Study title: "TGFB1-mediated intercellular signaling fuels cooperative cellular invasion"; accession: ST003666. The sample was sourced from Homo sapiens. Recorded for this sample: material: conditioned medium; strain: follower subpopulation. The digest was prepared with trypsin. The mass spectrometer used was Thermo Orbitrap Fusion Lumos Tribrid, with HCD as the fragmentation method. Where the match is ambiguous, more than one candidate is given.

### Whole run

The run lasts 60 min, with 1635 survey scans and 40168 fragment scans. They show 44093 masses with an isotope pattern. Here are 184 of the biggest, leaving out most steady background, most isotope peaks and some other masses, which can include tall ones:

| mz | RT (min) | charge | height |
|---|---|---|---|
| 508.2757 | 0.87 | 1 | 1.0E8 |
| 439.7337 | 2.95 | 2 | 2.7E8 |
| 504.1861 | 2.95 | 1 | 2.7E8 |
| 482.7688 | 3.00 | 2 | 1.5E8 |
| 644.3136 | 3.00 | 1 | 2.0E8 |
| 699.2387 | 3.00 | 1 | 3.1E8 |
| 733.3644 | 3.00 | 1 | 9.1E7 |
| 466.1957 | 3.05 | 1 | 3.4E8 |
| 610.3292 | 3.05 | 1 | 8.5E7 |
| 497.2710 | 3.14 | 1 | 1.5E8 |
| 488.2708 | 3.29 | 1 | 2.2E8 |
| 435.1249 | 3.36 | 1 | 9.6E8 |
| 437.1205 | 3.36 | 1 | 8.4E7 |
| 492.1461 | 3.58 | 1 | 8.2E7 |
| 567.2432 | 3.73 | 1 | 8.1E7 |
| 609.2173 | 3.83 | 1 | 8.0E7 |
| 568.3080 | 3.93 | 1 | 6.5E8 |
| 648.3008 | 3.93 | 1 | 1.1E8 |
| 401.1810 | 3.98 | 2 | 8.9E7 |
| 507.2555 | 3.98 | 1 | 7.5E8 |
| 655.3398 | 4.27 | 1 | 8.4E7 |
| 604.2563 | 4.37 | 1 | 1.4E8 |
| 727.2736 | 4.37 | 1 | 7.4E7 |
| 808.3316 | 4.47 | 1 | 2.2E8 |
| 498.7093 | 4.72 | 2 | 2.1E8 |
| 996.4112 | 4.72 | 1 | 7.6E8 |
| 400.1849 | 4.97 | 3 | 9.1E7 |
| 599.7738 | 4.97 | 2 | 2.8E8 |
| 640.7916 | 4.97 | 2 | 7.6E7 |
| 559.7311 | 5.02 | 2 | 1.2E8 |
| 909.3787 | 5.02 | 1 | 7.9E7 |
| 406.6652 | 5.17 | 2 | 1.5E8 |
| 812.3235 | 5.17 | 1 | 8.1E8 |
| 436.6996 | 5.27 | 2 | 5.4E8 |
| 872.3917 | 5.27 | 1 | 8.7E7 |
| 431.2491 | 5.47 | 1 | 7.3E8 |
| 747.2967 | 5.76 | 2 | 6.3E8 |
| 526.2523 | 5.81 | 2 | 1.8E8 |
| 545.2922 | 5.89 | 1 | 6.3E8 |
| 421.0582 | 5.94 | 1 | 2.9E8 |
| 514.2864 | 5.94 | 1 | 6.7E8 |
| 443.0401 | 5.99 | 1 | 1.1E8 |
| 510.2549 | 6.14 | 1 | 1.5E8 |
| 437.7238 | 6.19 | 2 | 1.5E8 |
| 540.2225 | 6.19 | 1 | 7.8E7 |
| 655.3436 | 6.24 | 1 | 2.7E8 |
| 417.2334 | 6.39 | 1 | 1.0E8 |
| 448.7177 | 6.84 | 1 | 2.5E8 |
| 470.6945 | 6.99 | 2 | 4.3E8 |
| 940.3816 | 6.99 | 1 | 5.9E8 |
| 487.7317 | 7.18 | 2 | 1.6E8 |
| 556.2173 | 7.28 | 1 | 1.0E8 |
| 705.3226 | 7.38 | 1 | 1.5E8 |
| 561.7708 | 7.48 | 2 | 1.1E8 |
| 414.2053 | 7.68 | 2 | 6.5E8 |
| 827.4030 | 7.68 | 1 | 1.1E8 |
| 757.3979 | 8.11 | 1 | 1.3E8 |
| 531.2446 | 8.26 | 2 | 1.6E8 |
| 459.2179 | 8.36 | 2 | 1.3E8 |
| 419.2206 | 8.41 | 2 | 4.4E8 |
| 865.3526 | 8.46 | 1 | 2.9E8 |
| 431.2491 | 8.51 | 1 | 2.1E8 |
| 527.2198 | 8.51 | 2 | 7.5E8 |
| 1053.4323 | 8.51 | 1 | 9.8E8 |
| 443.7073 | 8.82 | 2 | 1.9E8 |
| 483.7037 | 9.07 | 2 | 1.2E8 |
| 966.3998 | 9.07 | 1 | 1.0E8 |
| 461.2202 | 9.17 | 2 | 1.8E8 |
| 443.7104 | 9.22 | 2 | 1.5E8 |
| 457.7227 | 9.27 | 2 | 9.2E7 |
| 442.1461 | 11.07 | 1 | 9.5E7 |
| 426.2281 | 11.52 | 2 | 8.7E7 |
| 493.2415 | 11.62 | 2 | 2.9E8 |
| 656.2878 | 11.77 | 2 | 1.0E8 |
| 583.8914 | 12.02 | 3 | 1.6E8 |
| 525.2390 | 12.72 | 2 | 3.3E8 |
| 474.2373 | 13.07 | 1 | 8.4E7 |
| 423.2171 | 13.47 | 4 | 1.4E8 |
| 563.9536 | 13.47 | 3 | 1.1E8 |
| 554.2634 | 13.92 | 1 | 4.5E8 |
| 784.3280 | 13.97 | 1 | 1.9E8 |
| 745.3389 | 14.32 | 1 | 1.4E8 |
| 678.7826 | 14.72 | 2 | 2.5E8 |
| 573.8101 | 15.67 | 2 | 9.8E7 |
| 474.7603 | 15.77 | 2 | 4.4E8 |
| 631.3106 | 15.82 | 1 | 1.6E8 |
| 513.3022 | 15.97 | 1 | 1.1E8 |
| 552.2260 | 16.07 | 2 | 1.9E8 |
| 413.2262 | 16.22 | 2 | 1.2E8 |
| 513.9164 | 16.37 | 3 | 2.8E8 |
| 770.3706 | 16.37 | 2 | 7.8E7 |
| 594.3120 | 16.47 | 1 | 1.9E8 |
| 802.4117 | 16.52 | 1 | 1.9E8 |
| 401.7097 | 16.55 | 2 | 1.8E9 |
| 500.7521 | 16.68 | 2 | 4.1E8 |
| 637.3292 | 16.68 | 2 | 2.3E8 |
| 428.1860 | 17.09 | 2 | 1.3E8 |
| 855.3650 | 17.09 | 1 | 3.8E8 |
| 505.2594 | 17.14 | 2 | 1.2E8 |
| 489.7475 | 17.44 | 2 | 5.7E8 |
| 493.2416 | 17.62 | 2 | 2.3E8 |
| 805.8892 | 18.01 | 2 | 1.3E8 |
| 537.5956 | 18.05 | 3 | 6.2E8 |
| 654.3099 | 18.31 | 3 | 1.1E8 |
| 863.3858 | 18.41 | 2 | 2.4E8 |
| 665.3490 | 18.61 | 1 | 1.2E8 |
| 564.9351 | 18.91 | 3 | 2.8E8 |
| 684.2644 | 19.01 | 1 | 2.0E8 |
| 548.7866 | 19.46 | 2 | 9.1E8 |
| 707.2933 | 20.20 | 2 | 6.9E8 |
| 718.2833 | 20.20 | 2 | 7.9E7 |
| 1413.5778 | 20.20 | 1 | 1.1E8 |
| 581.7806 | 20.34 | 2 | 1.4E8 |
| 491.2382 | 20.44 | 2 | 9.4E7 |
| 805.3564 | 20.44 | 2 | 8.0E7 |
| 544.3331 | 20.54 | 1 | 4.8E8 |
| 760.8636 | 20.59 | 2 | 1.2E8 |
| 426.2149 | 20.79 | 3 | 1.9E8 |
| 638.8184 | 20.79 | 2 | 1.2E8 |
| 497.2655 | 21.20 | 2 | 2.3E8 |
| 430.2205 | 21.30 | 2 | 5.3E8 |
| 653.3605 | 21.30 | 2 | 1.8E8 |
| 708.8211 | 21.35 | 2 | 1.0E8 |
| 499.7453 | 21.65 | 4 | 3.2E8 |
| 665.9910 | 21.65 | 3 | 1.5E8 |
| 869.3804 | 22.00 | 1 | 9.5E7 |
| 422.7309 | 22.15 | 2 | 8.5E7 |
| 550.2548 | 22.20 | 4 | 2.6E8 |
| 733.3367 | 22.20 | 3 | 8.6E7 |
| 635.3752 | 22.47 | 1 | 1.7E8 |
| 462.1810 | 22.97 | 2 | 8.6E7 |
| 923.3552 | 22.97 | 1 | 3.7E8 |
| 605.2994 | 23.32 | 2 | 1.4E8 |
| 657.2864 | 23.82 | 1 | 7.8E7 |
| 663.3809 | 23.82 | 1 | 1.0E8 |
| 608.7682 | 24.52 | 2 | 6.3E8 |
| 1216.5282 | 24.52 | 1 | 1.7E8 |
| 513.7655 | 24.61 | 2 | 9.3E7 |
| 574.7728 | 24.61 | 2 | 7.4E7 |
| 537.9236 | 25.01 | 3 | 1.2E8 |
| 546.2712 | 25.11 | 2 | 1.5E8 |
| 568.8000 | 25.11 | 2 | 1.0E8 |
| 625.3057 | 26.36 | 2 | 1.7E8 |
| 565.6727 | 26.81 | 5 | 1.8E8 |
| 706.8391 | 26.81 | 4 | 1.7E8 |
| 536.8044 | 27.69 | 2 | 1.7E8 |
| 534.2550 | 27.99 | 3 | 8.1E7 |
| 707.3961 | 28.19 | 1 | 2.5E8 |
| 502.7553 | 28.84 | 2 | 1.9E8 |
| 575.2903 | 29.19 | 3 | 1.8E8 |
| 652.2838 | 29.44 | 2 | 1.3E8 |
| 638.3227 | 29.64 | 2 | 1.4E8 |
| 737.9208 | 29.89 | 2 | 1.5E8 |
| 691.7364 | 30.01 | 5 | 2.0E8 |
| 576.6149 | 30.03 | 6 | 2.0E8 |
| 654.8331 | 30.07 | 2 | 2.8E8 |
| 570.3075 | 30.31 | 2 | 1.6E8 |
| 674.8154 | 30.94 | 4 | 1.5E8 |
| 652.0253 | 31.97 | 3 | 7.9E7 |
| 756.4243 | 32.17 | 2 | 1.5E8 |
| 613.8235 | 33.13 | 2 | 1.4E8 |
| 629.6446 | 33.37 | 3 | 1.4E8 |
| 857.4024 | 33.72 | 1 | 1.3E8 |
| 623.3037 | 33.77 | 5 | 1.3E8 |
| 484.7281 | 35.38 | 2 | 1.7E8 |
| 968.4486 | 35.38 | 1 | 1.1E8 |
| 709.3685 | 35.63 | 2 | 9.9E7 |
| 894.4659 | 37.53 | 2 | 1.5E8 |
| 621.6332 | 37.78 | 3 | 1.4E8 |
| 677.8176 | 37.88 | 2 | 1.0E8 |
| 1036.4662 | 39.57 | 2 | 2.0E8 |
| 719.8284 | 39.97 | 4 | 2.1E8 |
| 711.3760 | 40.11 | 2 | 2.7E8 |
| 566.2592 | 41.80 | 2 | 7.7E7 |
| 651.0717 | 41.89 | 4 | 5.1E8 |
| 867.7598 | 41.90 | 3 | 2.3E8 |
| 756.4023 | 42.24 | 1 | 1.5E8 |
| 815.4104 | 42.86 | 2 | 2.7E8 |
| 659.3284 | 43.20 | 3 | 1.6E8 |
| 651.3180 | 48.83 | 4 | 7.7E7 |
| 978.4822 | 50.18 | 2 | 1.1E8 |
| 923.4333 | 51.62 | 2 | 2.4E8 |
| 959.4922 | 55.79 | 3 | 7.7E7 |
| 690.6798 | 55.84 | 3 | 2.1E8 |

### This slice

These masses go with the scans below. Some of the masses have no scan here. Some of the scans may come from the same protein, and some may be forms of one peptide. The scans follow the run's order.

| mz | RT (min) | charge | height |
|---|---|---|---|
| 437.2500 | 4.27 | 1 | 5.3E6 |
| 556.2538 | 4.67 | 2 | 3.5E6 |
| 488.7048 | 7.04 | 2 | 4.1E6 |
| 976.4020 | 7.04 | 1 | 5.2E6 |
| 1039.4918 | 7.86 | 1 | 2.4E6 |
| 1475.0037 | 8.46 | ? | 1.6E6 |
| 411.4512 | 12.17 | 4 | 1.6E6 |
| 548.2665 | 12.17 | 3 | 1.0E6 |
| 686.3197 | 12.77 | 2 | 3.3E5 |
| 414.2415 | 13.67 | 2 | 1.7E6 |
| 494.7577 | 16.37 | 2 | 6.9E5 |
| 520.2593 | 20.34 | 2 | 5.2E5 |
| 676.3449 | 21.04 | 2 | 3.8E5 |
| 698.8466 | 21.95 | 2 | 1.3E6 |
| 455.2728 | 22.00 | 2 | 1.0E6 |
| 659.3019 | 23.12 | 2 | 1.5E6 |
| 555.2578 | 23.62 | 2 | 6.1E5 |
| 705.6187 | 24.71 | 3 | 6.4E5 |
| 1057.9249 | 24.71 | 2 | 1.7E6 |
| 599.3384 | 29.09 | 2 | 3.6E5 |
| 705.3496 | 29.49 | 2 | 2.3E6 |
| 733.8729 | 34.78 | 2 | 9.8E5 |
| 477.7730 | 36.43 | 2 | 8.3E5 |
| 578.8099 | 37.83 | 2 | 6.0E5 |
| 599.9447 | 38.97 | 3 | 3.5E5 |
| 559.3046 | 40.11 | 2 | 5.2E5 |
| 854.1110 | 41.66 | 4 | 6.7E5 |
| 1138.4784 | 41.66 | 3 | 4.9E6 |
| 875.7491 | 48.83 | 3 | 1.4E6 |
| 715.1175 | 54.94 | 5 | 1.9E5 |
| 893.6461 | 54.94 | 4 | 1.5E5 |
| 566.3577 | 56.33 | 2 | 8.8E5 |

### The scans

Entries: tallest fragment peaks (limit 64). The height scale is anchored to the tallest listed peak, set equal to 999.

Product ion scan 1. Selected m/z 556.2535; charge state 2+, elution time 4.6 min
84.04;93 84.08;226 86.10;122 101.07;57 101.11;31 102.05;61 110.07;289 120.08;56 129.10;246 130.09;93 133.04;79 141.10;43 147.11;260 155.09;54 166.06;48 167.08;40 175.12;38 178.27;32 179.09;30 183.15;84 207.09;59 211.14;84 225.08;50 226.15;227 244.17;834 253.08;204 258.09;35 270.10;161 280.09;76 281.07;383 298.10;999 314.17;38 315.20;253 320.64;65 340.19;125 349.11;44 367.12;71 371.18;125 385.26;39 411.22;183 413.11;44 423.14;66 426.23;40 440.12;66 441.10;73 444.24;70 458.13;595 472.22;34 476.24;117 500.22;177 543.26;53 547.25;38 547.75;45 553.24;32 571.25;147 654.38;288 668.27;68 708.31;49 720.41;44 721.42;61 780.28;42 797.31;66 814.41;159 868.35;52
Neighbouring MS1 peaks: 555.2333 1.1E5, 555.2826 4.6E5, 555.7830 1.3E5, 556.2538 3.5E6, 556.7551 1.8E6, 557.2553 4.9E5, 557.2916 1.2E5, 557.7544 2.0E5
Candidate: C[Carbamidomethyl]HC[Carbamidomethyl]PLEAPK 99%
Peak assignments:
imm(E-H2O) 84.04
imm(K-NH3) 84.08
imm(L/I) 86.10
imm(K) 101.11
imm(E) 102.05
imm(H) 110.07
y(1)-H2O 129.10
y(1)-NH3 130.09
a(1) 133.04
y(1) 147.11
int. PL-CO 183.15
int. PL 211.14
y(2)-H2O 226.15
y(2) 244.17
a(2) 270.10
b(2)-H2O 280.09
b(2) 298.10
int. LEA 314.17
y(3) 315.20
int. PLE 340.19
int. C[Carbamidomethyl]PL 371.18
int. PLEA 411.22
y(4)-H2O 426.23
b(3)-H2O 440.12
y(4) 444.24
b(3) 458.13
y(8) 2+ 476.24
int. C[Carbamidomethyl]PLE 500.22
p-H2O 2+ 547.25
p-NH3 2+ 547.75
y(6) 654.38
b(5) 668.27
b(6) 797.31
y(7) 814.41
b(7) 868.35

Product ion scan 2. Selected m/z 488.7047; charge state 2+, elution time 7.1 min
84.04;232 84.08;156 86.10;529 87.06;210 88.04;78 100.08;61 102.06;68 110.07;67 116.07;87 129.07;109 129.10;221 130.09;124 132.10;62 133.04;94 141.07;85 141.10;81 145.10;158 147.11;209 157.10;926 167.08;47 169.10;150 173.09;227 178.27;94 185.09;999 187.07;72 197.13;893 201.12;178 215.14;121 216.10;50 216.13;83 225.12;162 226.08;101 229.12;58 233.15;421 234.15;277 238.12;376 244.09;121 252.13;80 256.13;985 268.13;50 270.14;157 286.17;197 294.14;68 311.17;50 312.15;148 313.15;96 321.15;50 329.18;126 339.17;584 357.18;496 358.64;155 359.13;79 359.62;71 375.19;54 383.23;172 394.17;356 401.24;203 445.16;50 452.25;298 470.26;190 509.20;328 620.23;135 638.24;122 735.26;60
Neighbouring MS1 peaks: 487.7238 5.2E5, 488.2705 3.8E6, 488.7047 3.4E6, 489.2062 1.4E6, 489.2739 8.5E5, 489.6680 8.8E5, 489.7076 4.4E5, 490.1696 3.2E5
Candidate: [Gln->pyro-Glu]-QLNEDC[Carbamidomethyl]SK 99%
Peak assignments:
a(1) 84.04
imm(K-NH3) 84.08
imm(L/I) 86.10
imm(N) 87.06
imm(D) 88.04
imm(E) 102.06
y(1)-H2O 129.10
y(1)-NH3 130.09
imm(C(cam)) 133.04
y(1) 147.11
a(2) 197.13
y(2)-H2O 216.13
b(2) 225.12
y(2) 234.15
a(3) 311.17
b(3)-H2O 321.15
b(3) 339.17
int. LNE 357.18
y(3) 394.17
y(4) 509.20
y(5)-H2O 620.23
y(5) 638.24
y(6)-NH3 735.26

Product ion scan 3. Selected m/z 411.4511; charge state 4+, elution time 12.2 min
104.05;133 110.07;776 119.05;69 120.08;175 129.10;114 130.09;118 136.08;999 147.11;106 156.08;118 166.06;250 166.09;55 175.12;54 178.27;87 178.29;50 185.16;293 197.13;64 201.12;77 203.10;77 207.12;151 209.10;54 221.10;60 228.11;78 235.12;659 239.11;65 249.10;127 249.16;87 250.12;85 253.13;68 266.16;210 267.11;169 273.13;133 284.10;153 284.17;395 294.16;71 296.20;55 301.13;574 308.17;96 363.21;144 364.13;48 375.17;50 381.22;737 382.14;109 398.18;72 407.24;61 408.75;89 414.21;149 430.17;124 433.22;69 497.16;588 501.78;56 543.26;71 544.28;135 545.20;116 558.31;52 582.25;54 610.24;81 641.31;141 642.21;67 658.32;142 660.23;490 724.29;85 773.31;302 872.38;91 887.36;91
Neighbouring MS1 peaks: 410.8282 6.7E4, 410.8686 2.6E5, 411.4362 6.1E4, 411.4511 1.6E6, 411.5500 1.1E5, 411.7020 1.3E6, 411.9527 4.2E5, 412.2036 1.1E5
Candidate: VIYHEDDINYPHK 99%
Peak assignments:
imm(H) 110.07
y(1)-H2O 129.10
y(1)-NH3 130.09
imm(Y) 136.08
y(1) 147.11
a(2) 185.16
y(2)-H2O 266.16
y(2) 284.17
y(3)-H2O 363.21
int. HED-H2O 364.13
int. NYP 375.17
y(3) 381.22
int. HED 382.14
int. YPH 398.18
int. IYH 414.21
int. YHE 430.17
int. HEDD 497.16
int. IYHE 543.26
y(4) 544.28
int. YHED 545.20
y(5)-NH3 641.31
y(5) 658.32
b(7) 872.38

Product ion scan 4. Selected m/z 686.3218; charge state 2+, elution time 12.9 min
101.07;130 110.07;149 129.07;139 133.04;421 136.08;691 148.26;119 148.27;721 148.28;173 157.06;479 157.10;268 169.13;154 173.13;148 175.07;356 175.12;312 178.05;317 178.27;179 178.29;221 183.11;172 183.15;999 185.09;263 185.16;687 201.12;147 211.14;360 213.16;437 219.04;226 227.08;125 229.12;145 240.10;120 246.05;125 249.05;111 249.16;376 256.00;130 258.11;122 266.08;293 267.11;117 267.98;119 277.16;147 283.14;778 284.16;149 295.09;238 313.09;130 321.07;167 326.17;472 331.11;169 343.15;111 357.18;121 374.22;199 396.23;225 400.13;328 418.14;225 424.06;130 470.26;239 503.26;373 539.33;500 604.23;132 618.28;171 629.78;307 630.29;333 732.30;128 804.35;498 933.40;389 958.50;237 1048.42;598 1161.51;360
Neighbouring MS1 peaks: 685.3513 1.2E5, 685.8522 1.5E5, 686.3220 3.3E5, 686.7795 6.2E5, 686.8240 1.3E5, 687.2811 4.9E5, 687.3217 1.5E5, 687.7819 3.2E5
Candidate: IPLDEGEDEAQR 99%
Peak assignments:
imm(Q) 101.07
y(1) 175.12
a(2) 183.15
b(2) 211.14
int. PLD 326.17
y(3) 374.22
y(4) 503.26
y(5) 618.28
y(11) 2+ 629.78
y(7) 804.35
y(8) 933.40
y(9) 1048.42
y(10) 1161.51

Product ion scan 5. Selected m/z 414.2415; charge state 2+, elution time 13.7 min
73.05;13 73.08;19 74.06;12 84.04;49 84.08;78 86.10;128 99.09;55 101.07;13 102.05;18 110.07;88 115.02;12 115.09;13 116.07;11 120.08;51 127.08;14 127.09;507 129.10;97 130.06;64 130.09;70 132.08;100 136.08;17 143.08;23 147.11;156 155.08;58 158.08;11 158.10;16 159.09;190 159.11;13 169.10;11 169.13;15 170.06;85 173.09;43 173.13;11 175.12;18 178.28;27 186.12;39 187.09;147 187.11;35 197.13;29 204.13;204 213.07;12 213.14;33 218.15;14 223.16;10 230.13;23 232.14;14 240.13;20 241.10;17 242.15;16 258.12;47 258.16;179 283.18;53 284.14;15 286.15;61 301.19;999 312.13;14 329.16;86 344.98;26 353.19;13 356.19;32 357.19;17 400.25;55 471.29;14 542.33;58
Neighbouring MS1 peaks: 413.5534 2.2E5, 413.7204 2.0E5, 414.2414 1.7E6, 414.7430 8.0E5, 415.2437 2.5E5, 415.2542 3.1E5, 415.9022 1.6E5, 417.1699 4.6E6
Candidate: VWAAVPGK 98%
Peak assignments:
imm(K-NH3) 84.08
int. AA-CO 115.09
int. PG-CO 127.09
y(1)-H2O 129.10
y(1)-NH3 130.09
int. AA 143.08
y(1) 147.11
int. PG 155.08
imm(W) 159.09
int. VP-CO 169.13
y(2)-H2O 186.12
y(2)-NH3 187.11
int. VP 197.13
y(2) 204.13
int. WA-CO 230.13
int. AAV 242.15
int. WA 258.12
a(2) 258.16
y(3)-H2O 283.18
b(2) 286.15
y(3) 301.19
int. WAA 329.16
y(7)-NH3 2+ 356.19
b(3) 357.19
y(4) 400.25
y(5) 471.29
y(6) 542.33

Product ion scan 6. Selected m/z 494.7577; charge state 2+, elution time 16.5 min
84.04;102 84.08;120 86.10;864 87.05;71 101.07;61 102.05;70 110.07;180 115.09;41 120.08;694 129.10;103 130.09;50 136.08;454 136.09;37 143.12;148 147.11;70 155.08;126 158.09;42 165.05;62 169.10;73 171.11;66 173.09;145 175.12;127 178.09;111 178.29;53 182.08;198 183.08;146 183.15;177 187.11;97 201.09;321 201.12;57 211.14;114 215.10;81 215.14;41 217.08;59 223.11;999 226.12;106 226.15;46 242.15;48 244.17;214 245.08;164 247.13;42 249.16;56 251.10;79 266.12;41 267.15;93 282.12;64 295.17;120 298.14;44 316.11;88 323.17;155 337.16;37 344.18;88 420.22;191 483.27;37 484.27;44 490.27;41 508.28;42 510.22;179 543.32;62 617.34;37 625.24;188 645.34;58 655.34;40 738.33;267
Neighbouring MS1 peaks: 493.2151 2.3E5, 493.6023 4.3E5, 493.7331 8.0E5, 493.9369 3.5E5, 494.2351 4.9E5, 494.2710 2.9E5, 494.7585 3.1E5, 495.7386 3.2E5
Candidate: QPPPAGPPVE 45%; else another sequence or form 55%
Peak assignments:
imm(E-H2O) 84.04
a(1) 101.07
imm(E) 102.05
b(2) 226.12
y(2) 247.13
b(3) 323.17
y(3) 344.18
b(4) 420.22
a(7) 617.34
b(7) 645.34

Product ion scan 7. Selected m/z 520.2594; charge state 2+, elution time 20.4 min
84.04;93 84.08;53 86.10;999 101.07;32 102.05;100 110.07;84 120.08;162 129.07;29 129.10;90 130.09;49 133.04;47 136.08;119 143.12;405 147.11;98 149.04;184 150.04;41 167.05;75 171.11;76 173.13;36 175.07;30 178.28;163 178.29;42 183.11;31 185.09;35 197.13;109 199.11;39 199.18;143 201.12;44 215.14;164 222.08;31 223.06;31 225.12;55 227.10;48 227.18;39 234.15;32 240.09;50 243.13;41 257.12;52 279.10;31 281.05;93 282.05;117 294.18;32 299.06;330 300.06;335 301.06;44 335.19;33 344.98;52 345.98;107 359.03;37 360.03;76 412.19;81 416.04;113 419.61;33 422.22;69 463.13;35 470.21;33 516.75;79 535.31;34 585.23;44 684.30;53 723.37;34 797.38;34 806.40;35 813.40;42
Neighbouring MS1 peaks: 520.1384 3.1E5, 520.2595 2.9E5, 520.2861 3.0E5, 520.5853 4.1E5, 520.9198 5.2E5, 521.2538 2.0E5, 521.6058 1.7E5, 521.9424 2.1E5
Candidate: ELLVDC[Carbamidomethyl]YK 85%; else another sequence or form 15%
Peak assignments:
imm(E-H2O) 84.04
imm(K-NH3) 84.08
imm(L/I) 86.10
a(1) 102.05
y(1)-H2O 129.10
y(1)-NH3 130.09
imm(C(cam)) 133.04
imm(Y) 136.08
y(1) 147.11
a(2) 215.14
b(2)-H2O 225.12
b(2) 243.13
y(3) 470.21
y(4) 585.23
y(5) 684.30
y(6) 797.38

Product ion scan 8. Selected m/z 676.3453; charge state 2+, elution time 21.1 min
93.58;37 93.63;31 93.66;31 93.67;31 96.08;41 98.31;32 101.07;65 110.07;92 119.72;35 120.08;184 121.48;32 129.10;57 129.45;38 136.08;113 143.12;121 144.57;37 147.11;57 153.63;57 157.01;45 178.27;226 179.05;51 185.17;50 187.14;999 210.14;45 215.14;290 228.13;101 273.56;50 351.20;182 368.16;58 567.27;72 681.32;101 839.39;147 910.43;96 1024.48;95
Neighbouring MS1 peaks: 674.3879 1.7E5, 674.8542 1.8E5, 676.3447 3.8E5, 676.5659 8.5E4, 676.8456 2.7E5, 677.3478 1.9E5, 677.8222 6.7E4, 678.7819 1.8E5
Candidate: TILNAGTNTDGFK 99%
Peak assignments:
imm(F) 120.08
y(1)-H2O 129.10
y(1) 147.11
a(2) 187.14
b(2) 215.14
int. LN 228.13
y(3) 351.20
y(5) 567.27
y(6) 681.32
y(8) 839.39
y(9) 910.43
y(10) 1024.48

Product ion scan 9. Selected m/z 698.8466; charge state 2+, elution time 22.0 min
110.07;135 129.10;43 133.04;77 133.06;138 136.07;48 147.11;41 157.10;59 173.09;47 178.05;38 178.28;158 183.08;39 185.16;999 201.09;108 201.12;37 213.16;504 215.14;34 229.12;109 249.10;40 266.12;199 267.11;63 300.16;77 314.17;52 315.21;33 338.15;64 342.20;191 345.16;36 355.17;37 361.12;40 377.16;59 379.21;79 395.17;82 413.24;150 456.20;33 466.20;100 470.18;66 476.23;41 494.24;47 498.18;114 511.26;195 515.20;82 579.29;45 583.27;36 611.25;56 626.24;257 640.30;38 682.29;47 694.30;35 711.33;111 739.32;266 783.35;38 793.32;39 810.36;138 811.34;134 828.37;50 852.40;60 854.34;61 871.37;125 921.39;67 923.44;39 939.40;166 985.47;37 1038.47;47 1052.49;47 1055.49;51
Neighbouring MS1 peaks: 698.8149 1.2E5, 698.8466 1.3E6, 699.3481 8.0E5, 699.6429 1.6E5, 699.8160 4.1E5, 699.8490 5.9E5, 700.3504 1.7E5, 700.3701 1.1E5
Candidate: LVEALC[Carbamidomethyl]AEHQIN 99%
Peak assignments:
imm(H) 110.07
imm(C(cam)) 133.04
y(1) 133.06
int. EA-CO 173.09
int. EA-H2O 183.08
a(2) 185.16
int. EA 201.09
b(2) 213.16
y(2)-NH3 229.12
int. EH-H2O 249.10
int. HQ 266.12
int. EH 267.11
int. VEA 300.16
int. EAL 314.17
int. AEH 338.15
b(3) 342.20
int. ALC[Carbamidomethyl] 345.16
int. C[Carbamidomethyl]AE 361.12
int. EHQ-H2O 377.16
int. HQI 379.21
int. EHQ 395.17
b(4) 413.24
int. AEHQ 466.20
y(4)-NH3 494.24
int. C[Carbamidomethyl]AEH 498.18
y(4) 511.26
y(5) 640.30
y(6) 711.33
y(7)-NH3 854.34
y(7) 871.37
y(9)-NH3 1038.47
y(9) 1055.49

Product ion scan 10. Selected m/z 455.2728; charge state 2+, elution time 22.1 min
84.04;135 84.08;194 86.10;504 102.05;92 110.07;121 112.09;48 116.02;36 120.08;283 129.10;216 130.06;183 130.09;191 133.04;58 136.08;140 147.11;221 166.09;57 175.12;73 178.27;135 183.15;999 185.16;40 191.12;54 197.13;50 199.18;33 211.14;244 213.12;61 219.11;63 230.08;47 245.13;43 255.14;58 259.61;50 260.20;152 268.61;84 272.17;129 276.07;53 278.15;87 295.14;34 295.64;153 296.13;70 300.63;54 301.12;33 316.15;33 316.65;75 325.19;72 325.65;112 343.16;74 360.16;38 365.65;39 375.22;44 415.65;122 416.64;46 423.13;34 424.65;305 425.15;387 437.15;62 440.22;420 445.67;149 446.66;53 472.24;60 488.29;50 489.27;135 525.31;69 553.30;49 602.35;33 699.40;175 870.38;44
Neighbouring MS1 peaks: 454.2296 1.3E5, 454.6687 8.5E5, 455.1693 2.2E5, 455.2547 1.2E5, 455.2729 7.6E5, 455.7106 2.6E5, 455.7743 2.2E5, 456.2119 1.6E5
Candidate: PLPINDLK 99%
Peak assignments:
imm(K-NH3) 84.08
imm(L/I) 86.10
y(1)-H2O 129.10
y(1)-NH3 130.09
y(1) 147.11
a(2) 183.15
b(2) 211.14
y(2) 260.20
int. PIN 325.19
int. IND 343.16
y(3) 375.22
int. PIND 440.22
y(4)-NH3 472.24
y(4) 489.27
int. PINDL 553.30
y(5) 602.35
y(6) 699.40

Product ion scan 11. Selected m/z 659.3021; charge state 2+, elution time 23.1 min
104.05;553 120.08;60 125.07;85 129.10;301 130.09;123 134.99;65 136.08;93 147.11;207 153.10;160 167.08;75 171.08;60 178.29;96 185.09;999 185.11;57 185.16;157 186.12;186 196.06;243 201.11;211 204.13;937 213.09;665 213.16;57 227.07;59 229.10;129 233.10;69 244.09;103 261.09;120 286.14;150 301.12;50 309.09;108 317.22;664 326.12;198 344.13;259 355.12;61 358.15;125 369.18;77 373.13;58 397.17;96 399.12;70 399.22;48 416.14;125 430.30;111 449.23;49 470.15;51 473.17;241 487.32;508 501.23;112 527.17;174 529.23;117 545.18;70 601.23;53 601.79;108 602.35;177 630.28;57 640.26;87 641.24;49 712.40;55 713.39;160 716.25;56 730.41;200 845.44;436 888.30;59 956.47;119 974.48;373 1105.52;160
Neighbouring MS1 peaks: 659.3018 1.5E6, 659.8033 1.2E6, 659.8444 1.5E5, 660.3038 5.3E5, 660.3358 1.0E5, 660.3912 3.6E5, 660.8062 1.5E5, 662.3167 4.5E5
Candidate: DPMEDQDGLLGK 99%
Peak assignments:
imm(M) 104.05
y(1)-H2O 129.10
y(1)-NH3 130.09
y(1) 147.11
a(2) 185.09
y(2)-H2O 186.12
int. PM-CO 201.11
y(2) 204.13
b(2) 213.09
int. PM 229.10
int. ME-CO 233.10
int. DQ 244.09
int. ME 261.09
int. DGL 286.14
int. QDG 301.12
y(3) 317.22
b(3)-H2O 326.12
b(3) 344.13
int. EDQ-H2O 355.12
int. PME 358.15
int. EDQ 373.13
int. DGLL 399.22
int. DQDG 416.14
y(4) 430.30
b(4) 473.17
y(5) 487.32
int. PMEDQ 601.23
y(11) 2+ 601.79
y(6) 602.35
y(7)-H2O 712.40
y(7)-NH3 713.39
b(6) 716.25
y(7) 730.41
y(8) 845.44
b(8) 888.30
y(9)-H2O 956.47
y(9) 974.48
y(10) 1105.52

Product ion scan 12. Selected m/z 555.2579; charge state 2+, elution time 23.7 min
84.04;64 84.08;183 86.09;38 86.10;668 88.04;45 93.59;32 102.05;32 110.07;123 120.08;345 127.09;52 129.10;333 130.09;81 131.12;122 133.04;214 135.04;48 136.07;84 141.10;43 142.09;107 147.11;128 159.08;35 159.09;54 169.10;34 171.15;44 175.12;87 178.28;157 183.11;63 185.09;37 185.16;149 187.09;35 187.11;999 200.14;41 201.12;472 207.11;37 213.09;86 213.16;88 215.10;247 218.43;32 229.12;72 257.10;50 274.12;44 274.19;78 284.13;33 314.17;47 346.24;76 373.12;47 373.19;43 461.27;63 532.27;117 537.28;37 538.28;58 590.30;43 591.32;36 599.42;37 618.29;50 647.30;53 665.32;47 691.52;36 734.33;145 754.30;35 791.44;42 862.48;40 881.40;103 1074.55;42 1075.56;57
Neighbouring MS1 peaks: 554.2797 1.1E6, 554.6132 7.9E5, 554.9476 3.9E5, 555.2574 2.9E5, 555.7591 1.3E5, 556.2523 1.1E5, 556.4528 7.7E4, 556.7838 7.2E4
Candidate: DIFSDEEVR 90%
Peak assignments:
imm(E-H2O) 84.04
imm(L/I) 86.10
a(1) 88.04
imm(E) 102.05
imm(F) 120.08
y(1) 175.12
a(2) 201.12
b(2) 229.12
y(2) 274.19
y(4) 532.27
y(5) 647.30
y(6) 734.33
y(7) 881.40

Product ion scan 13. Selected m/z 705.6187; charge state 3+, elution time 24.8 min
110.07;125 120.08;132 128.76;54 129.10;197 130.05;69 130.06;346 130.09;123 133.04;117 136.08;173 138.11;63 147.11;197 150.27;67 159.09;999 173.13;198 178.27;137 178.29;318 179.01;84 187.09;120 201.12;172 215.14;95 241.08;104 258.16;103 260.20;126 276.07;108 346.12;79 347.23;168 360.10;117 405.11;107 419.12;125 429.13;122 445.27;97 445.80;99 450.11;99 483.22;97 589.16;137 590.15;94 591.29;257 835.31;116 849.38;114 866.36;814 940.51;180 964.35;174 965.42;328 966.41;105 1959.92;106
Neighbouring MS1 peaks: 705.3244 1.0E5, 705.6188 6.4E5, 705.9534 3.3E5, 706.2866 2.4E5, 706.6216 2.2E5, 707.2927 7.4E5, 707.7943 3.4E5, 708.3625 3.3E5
Candidate: VTGQC[Carbamidomethyl]C[Carbamidomethyl]EEWVC[Carbamidomethyl]DEDSIK 99%
Peak assignments:
y(1)-H2O 129.10
y(1)-NH3 130.09
imm(C(cam)) 133.04
y(1) 147.11
imm(W) 159.09
a(2) 173.13
b(2) 201.12
y(2) 260.20
int. C[Carbamidomethyl]D 276.07
int. GQC[Carbamidomethyl] 346.12
y(3) 347.23
int. DED 360.10
int. C[Carbamidomethyl]DE 405.11
int. C[Carbamidomethyl]EE 419.12
int. C[Carbamidomethyl]C[Carbamidomethyl]E 450.11
y(8) 2+ 483.22
y(5) 591.29
b(7) 835.31
y(7) 866.36
b(8) 964.35
y(8) 965.42

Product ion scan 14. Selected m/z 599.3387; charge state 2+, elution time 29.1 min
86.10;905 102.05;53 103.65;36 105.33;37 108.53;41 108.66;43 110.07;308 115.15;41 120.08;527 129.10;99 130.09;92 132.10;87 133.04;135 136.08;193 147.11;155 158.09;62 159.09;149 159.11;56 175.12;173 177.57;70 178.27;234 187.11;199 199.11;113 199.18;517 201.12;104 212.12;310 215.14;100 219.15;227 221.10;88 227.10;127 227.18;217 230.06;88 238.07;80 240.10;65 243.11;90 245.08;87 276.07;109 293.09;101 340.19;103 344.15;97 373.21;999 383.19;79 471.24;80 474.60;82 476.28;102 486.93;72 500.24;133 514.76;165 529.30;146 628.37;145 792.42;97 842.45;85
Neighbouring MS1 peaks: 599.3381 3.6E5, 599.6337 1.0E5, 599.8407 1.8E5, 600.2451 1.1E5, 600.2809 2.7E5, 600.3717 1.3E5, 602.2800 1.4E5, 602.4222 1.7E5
Candidate: ILEDVVGVPEK 99%
Peak assignments:
imm(L/I) 86.10
imm(E) 102.05
y(1)-H2O 129.10
y(1)-NH3 130.09
y(1) 147.11
a(2) 199.18
b(2) 227.18
int. EDV 344.15
y(3) 373.21
int. GVPE 383.19
b(4) 471.24
y(5) 529.30
y(6) 628.37

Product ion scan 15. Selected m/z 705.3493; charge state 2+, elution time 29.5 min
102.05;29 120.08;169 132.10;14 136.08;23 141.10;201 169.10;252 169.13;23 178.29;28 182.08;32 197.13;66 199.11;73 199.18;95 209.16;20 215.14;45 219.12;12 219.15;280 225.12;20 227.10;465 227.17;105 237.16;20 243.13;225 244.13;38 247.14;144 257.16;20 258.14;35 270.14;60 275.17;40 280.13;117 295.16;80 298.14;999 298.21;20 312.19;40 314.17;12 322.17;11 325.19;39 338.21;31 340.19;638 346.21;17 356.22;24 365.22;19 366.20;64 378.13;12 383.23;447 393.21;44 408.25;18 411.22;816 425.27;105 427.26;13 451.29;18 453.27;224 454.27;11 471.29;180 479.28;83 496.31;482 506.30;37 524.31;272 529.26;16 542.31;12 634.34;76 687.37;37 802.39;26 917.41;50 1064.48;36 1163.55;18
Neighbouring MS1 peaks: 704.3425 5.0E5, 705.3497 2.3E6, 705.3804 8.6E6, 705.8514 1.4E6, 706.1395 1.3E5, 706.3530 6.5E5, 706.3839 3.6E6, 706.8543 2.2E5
Candidate: FVVFDDSEPVQK 90%
Peak assignments:
imm(E) 102.05
imm(F) 120.08
a(2) 219.15
b(2) 247.14
y(2)-H2O 257.16
y(2)-NH3 258.14
y(2) 275.17
b(3) 346.21
y(4)-NH3 454.27
y(4) 471.29
y(6) 687.37
y(7) 802.39
y(8) 917.41
y(9) 1064.48
y(10) 1163.55

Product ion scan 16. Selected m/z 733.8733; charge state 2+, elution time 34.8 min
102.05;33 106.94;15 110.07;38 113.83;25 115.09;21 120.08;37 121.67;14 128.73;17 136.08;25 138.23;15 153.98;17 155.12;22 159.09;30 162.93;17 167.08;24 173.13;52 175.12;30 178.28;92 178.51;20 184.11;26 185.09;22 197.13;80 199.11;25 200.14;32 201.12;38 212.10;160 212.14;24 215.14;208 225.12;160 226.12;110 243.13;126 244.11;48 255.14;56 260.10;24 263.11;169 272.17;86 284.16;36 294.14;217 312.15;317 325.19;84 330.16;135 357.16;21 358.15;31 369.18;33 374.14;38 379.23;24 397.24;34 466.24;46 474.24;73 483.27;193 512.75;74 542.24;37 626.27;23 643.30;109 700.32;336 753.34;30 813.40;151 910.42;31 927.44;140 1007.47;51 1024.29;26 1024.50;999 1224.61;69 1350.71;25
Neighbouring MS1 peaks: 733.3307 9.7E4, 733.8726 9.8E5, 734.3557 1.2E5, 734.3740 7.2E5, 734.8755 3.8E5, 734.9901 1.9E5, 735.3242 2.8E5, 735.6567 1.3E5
Candidate: ELSLPNLGC[Carbamidomethyl]PNPR 99%
Peak assignments:
a(1) 102.05
int. LS-CO 173.13
y(1) 175.12
int. PN-CO 184.11
int. LS 201.12
int. PN 212.10
a(2) 215.14
b(2)-H2O 225.12
b(2) 243.13
y(2)-NH3 255.14
y(2) 272.17
b(3)-H2O 312.15
int. LPN 325.19
b(3) 330.16
y(3)-NH3 369.18
y(4)-NH3 466.24
y(4) 483.27
y(9) 2+ 512.75
int. PNLGC[Carbamidomethyl] 542.24
y(5)-NH3 626.27
y(5) 643.30
y(6) 700.32
y(7) 813.40
y(8)-NH3 910.42
y(8) 927.44
y(9)-NH3 1007.47
y(9) 1024.50
y(11) 1224.61

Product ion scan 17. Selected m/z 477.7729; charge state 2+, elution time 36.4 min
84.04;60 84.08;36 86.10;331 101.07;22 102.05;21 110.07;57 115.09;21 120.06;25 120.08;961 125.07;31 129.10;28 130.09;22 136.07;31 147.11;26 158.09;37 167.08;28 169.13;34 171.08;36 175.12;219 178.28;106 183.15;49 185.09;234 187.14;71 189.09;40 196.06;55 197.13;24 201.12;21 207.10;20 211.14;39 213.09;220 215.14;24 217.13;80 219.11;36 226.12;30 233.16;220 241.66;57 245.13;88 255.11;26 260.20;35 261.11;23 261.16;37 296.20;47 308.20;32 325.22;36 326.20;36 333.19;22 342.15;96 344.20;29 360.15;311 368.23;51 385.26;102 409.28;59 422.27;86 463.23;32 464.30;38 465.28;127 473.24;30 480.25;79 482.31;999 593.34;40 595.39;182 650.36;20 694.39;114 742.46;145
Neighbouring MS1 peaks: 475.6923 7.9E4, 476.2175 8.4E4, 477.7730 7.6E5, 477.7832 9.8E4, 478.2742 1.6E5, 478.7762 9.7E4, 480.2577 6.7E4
Candidate: DPFLPPLR 99%
Peak assignments:
imm(L/I) 86.10
imm(F) 120.08
y(1)-NH3 158.09
y(1) 175.12
int. LP-CO 183.15
a(2) 185.09
int. LP 211.14
b(2) 213.09
int. PF-CO 217.13
int. FL-CO 233.16
y(4) 2+ 241.66
int. PF 245.13
int. FL 261.16
int. LPP 308.20
b(3)-H2O 342.15
b(3) 360.15
y(3)-NH3 368.23
y(3) 385.26
y(4)-H2O 464.30
y(4)-NH3 465.28
b(4) 473.24
y(4) 482.31
y(5) 595.39
y(6) 742.46

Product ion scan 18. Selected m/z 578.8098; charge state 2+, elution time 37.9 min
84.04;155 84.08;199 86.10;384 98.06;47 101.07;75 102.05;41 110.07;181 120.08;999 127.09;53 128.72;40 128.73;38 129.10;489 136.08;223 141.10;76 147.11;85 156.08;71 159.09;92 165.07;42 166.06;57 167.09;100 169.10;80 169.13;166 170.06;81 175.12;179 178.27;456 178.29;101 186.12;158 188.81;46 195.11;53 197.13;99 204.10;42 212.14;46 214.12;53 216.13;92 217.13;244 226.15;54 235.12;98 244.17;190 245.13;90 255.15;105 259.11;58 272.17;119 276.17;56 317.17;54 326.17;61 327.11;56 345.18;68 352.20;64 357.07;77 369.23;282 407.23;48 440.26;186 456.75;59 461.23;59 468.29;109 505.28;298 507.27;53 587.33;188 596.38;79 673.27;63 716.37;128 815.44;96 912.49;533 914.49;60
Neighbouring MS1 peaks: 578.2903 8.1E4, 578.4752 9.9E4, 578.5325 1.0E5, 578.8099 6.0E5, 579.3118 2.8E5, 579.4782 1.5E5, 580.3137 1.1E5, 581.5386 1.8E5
Candidate: FPPVEFPAPR 98%
Peak assignments:
imm(E-H2O) 84.04
imm(E) 102.05
imm(F) 120.08
y(1) 175.12
a(2) 217.13
b(2) 245.13
y(2)-NH3 255.15
y(2) 272.17
int. PVE 326.17
y(4) 440.26
y(8) 2+ 456.75
y(9) 2+ 505.28
y(5) 587.33
y(6) 716.37
y(7) 815.44
y(8) 912.49

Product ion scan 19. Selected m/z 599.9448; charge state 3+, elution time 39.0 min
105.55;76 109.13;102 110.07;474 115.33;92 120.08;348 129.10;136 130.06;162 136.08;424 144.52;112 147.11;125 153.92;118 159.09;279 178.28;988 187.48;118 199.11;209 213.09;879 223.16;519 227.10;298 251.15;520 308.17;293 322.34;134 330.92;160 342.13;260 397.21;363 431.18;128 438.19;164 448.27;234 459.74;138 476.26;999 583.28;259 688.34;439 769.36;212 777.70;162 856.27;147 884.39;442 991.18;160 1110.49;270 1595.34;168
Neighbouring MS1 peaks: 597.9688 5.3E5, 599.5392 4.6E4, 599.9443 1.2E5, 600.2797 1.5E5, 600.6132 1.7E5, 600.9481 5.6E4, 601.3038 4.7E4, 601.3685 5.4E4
Candidate: HIGPAPDPEDWWSYK 99%
Peak assignments:
imm(H) 110.07
y(1)-H2O 129.10
imm(Y) 136.08
y(1) 147.11
imm(W) 159.09
y(3) 2+ 199.11
int. PD 213.09
a(2) 223.16
int. PE 227.10
b(2) 251.15
b(3) 308.17
int. DPE 342.13
y(3) 397.21
a(5) 448.27
b(5) 476.26
y(4) 583.28
b(7) 688.34
y(5) 769.36
y(6) 884.39
y(8) 1110.49

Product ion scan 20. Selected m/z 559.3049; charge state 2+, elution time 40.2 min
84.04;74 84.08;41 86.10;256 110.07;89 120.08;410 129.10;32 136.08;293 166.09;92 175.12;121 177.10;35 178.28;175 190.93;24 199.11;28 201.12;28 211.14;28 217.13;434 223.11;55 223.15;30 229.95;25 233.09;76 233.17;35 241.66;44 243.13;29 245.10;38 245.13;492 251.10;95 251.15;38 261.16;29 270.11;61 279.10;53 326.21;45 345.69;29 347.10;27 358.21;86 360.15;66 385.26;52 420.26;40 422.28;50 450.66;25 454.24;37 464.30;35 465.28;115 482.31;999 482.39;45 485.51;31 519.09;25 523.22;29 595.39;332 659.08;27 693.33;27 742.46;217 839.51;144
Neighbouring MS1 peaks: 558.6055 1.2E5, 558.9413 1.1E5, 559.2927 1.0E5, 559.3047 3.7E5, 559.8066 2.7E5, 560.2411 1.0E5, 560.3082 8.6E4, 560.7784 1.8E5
Relative to scan 17, this peptide measures about 163.06 Da heavier. Shared peaks include scan 17's y(1), y(3), y(4), y(4) 2+, y(5) and y(6). Moved by the same mass: scan 17's b(3) to 523.22 (b(4) here).
Candidate: YDPFLPPLR 99%
Peak assignments:
imm(L/I) 86.10
imm(F) 120.08
imm(Y) 136.08
y(1) 175.12
int. LP 211.14
int. PF-CO 217.13
int. FL-CO 233.17
y(4) 2+ 241.66
int. PF 245.13
a(2) 251.10
int. FL 261.16
b(2) 279.10
int. PFL 358.21
int. DPF 360.15
y(3) 385.26
y(7) 2+ 420.26
y(4)-H2O 464.30
y(4)-NH3 465.28
y(4) 482.31
b(4) 523.22
y(5) 595.39
y(6) 742.46
y(7) 839.51

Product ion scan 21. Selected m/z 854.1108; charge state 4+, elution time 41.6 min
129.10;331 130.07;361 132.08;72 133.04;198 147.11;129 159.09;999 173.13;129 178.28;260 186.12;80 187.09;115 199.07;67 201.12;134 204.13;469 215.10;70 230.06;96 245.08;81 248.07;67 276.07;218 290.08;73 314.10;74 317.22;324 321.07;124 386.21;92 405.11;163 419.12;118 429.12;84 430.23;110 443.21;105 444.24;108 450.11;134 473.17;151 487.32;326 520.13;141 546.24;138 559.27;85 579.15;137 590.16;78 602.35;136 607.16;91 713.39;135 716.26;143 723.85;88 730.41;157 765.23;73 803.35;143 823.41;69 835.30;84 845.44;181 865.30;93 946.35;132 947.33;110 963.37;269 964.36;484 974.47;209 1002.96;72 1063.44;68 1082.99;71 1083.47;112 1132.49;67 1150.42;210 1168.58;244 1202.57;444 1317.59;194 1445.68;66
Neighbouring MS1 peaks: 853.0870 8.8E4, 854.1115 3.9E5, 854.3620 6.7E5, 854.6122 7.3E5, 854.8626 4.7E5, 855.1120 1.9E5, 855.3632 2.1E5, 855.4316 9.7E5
Relative to scan 13, the neutral mass is about 1298.58 Da heavier. Shared peaks include scan 13's b(2), b(7), b(8) and y(1). Shifted by that mass, divided by the ion's charge: that scan's y(8) 2+ to 1132.49 (y(20) 2+ here).
Candidate: VTGQC[Carbamidomethyl]C[Carbamidomethyl]EEWVC[Carbamidomethyl]DEDSIKDPMEDQDGLLGK 99%
Peak assignments:
y(1)-H2O 129.10
imm(C(cam)) 133.04
y(1) 147.11
imm(W) 159.09
a(2) 173.13
y(2)-H2O 186.12
b(2) 201.12
y(2) 204.13
int. DE 245.08
int. C[Carbamidomethyl]D-CO 248.07
int. C[Carbamidomethyl]D 276.07
int. C[Carbamidomethyl]E 290.08
y(3) 317.22
int. C[Carbamidomethyl]C[Carbamidomethyl] 321.07
b(4) 386.21
int. C[Carbamidomethyl]DE 405.11
int. C[Carbamidomethyl]EE 419.12
int. DSIK 444.24
int. C[Carbamidomethyl]C[Carbamidomethyl]E 450.11
int. DPME 473.17
y(5) 487.32
int. C[Carbamidomethyl]DED 520.13
b(5) 546.24
int. C[Carbamidomethyl]C[Carbamidomethyl]EE 579.15
y(6) 602.35
y(7)-NH3 713.39
y(7) 730.41
y(15) 2+ 823.41
b(7) 835.30
y(8) 845.44
b(8)-H2O 946.35
b(8)-NH3 947.33
b(8) 964.36
y(9) 974.47
y(18) 2+ 1002.96
y(19) 2+ 1082.99
y(20) 2+ 1132.49
b(9) 1150.42
y(11) 1202.57
y(12) 1317.59
y(13) 1445.68

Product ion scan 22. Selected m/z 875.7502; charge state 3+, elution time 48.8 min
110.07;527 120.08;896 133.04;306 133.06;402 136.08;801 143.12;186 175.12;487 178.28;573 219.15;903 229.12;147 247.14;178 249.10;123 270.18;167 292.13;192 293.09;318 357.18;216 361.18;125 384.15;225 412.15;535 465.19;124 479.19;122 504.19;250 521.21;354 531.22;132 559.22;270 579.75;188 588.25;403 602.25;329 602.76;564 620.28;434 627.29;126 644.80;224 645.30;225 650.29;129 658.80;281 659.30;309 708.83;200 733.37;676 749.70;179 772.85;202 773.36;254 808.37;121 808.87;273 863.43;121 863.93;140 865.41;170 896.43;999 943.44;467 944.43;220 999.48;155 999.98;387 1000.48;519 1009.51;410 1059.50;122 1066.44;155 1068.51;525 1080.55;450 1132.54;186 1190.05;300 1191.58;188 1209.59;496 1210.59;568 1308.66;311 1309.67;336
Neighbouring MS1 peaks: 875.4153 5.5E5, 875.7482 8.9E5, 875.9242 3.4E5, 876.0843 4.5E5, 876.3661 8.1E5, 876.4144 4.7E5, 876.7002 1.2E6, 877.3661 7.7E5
Candidate: ENLVEQSIPSNAC[Carbamidomethyl]SSLEVEAAISR with a sodium ion in place of a proton (+21.982 Da) (unlocalised) 25%; else another sequence or form 75%
Peak assignments:
imm(C(cam)) 133.04
y(1) 175.12
b(3) 357.18
y(15) 2+ 808.37
y(8) 896.43
y(9) 1009.51
y(22) 2+ 1191.58

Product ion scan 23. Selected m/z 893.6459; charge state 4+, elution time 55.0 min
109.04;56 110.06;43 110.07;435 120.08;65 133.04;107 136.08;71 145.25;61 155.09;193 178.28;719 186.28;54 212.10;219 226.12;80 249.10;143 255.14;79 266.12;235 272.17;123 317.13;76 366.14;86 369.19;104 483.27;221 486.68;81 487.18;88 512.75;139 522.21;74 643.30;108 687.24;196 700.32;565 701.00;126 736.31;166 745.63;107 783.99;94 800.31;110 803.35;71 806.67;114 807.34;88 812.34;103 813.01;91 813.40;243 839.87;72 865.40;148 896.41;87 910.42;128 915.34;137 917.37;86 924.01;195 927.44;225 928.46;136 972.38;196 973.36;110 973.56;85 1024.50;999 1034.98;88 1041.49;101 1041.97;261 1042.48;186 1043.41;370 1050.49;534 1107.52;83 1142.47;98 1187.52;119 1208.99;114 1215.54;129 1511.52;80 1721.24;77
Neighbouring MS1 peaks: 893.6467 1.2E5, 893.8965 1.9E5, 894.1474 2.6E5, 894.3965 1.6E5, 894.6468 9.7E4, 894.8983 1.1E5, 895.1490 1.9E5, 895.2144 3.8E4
Relative to scan 16, this peptide measures about 2104.82 Da heavier. The peaks in common include scan 16's y(2), y(4), y(5), y(6), y(7), y(8), y(9) and y(9) 2+.
Candidate: HQC[Carbamidomethyl]TC[Carbamidomethyl]IDGAVGC[Carbamidomethyl]IPLC[Carbamidomethyl]PQELSLPNLGC[Carbamidomethyl]PNPR plus a calcium ion in place of two protons (+37.947 Da), site not determined 90%
Peak assignments:
imm(H) 110.07
imm(C(cam)) 133.04
int. PN 212.10
int. PQ 226.12
b(2)-NH3 249.10
y(2)-NH3 255.14
b(2) 266.12
y(2) 272.17
y(3)-NH3 369.19
y(4) 483.27
b(8) 2+ 486.68
b(8) 2+ isotope 487.18
y(9) 2+ 512.75
b(9) 2+ 522.21
y(5) 643.30
b(5) 687.24
y(6) 700.32
b(6) 800.31
y(7) 813.40
y(15) 2+ 865.40
y(8)-NH3 910.42
b(7) 915.34
y(8) 927.44
b(8) 972.38
y(9) 1024.50
y(18)-H2O 2+ 1041.49
y(18)-NH3 2+ 1041.97
b(9) 1043.41
y(18) 2+ 1050.49
b(10) 1142.47
b(21)-H2O 2+ 1208.99
y(21) 2+ 1215.54

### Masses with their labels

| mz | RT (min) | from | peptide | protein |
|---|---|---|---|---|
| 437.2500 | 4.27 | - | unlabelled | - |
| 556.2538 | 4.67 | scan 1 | C[Carbamidomethyl]HC[Carbamidomethyl]PLEAPK | CCN1 |
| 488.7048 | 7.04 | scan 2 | [Gln->pyro-Glu]-QLNEDC[Carbamidomethyl]SK | CCN1 |
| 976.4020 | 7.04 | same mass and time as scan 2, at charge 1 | [Gln->pyro-Glu]-QLNEDC[Carbamidomethyl]SK | CCN1 |
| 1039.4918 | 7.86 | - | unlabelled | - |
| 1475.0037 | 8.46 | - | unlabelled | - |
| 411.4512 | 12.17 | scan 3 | VIYHEDDINYPHK | ADAM10 |
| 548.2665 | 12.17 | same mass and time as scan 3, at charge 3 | VIYHEDDINYPHK | ADAM10 |
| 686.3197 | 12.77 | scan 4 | IPLDEGEDEAQR | DYNC1H1 |
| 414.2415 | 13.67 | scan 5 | VWAAVPGK | PFN1 |
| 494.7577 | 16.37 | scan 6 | QPPPAGPPVE (only a guess) | ATXN8OS, if the peptide is right |
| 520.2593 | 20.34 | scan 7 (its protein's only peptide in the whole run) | ELLVDC[Carbamidomethyl]YK | PPP1R14B (or a close relative) (rests on one peptide) |
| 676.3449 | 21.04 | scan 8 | TILNAGTNTDGFK | FASN |
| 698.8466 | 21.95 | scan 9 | LVEALC[Carbamidomethyl]AEHQIN | RPS12 |
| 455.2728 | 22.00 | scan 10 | PLPINDLK | SGCE |
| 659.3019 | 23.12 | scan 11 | DPMEDQDGLLGK | CCN1 |
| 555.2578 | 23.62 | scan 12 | DIFSDEEVR | GLRX3 |
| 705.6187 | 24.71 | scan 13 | VTGQC[Carbamidomethyl]C[Carbamidomethyl]EEWVC[Carbamidomethyl]DEDSIK | CCN1 |
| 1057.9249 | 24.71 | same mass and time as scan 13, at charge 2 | VTGQC[Carbamidomethyl]C[Carbamidomethyl]EEWVC[Carbamidomethyl]DEDSIK | CCN1 |
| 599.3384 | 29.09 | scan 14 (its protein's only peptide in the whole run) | ILEDVVGVPEK | TPX2 (rests on one peptide) |
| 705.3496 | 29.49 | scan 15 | FVVFDDSEPVQK | G3BP1 |
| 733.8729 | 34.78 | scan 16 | ELSLPNLGC[Carbamidomethyl]PNPR | CCN1 |
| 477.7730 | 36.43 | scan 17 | DPFLPPLR | CA11 |
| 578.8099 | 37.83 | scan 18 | FPPVEFPAPR | FASN |
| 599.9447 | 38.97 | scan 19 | HIGPAPDPEDWWSYK | CA11 |
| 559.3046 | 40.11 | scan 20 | YDPFLPPLR | CA11 |
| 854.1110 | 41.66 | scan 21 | VTGQC[Carbamidomethyl]C[Carbamidomethyl]EEWVC[Carbamidomethyl]DEDSIKDPMEDQDGLLGK | CCN1 |
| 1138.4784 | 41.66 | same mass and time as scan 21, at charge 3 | VTGQC[Carbamidomethyl]C[Carbamidomethyl]EEWVC[Carbamidomethyl]DEDSIKDPMEDQDGLLGK | CCN1 |
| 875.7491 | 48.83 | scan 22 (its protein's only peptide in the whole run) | ENLVEQSIPSNAC[Carbamidomethyl]SSLEVEAAISR with a sodium ion in place of a proton (+21.982 Da); the site is not settled (only a guess) | TPX2, if the peptide is right (rests on one peptide) |
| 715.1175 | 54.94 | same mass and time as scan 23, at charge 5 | HQC[Carbamidomethyl]TC[Carbamidomethyl]IDGAVGC[Carbamidomethyl]IPLC[Carbamidomethyl]PQELSLPNLGC[Carbamidomethyl]PNPR, carrying a calcium ion in place of two protons (+37.947 Da) at an undetermined site | CCN1 |
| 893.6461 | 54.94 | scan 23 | HQC[Carbamidomethyl]TC[Carbamidomethyl]IDGAVGC[Carbamidomethyl]IPLC[Carbamidomethyl]PQELSLPNLGC[Carbamidomethyl]PNPR, carrying a calcium ion in place of two protons (+37.947 Da) at an undetermined site | CCN1 |
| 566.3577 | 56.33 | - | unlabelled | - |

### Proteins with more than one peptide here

- Scans 1, 2, 11, 13, 16, 21 and 23: 7 peptides of CCN family member 1 (CCN1, O00622). These scans cover residues 30-38, 59-66, 119-149 and 153-181 of its 381 residues.
- Scans 8 and 18: 2 peptides of Fatty acid synthase (FASN, P49327). These scans cover residues 245-257 and 816-825 of its 2511 residues.
- Scans 17, 19 and 20: 3 peptides of Carbonic anhydrase-related protein 11 (CA11, O75493). These scans cover residues 24-38 and 80-88 of its 328 residues.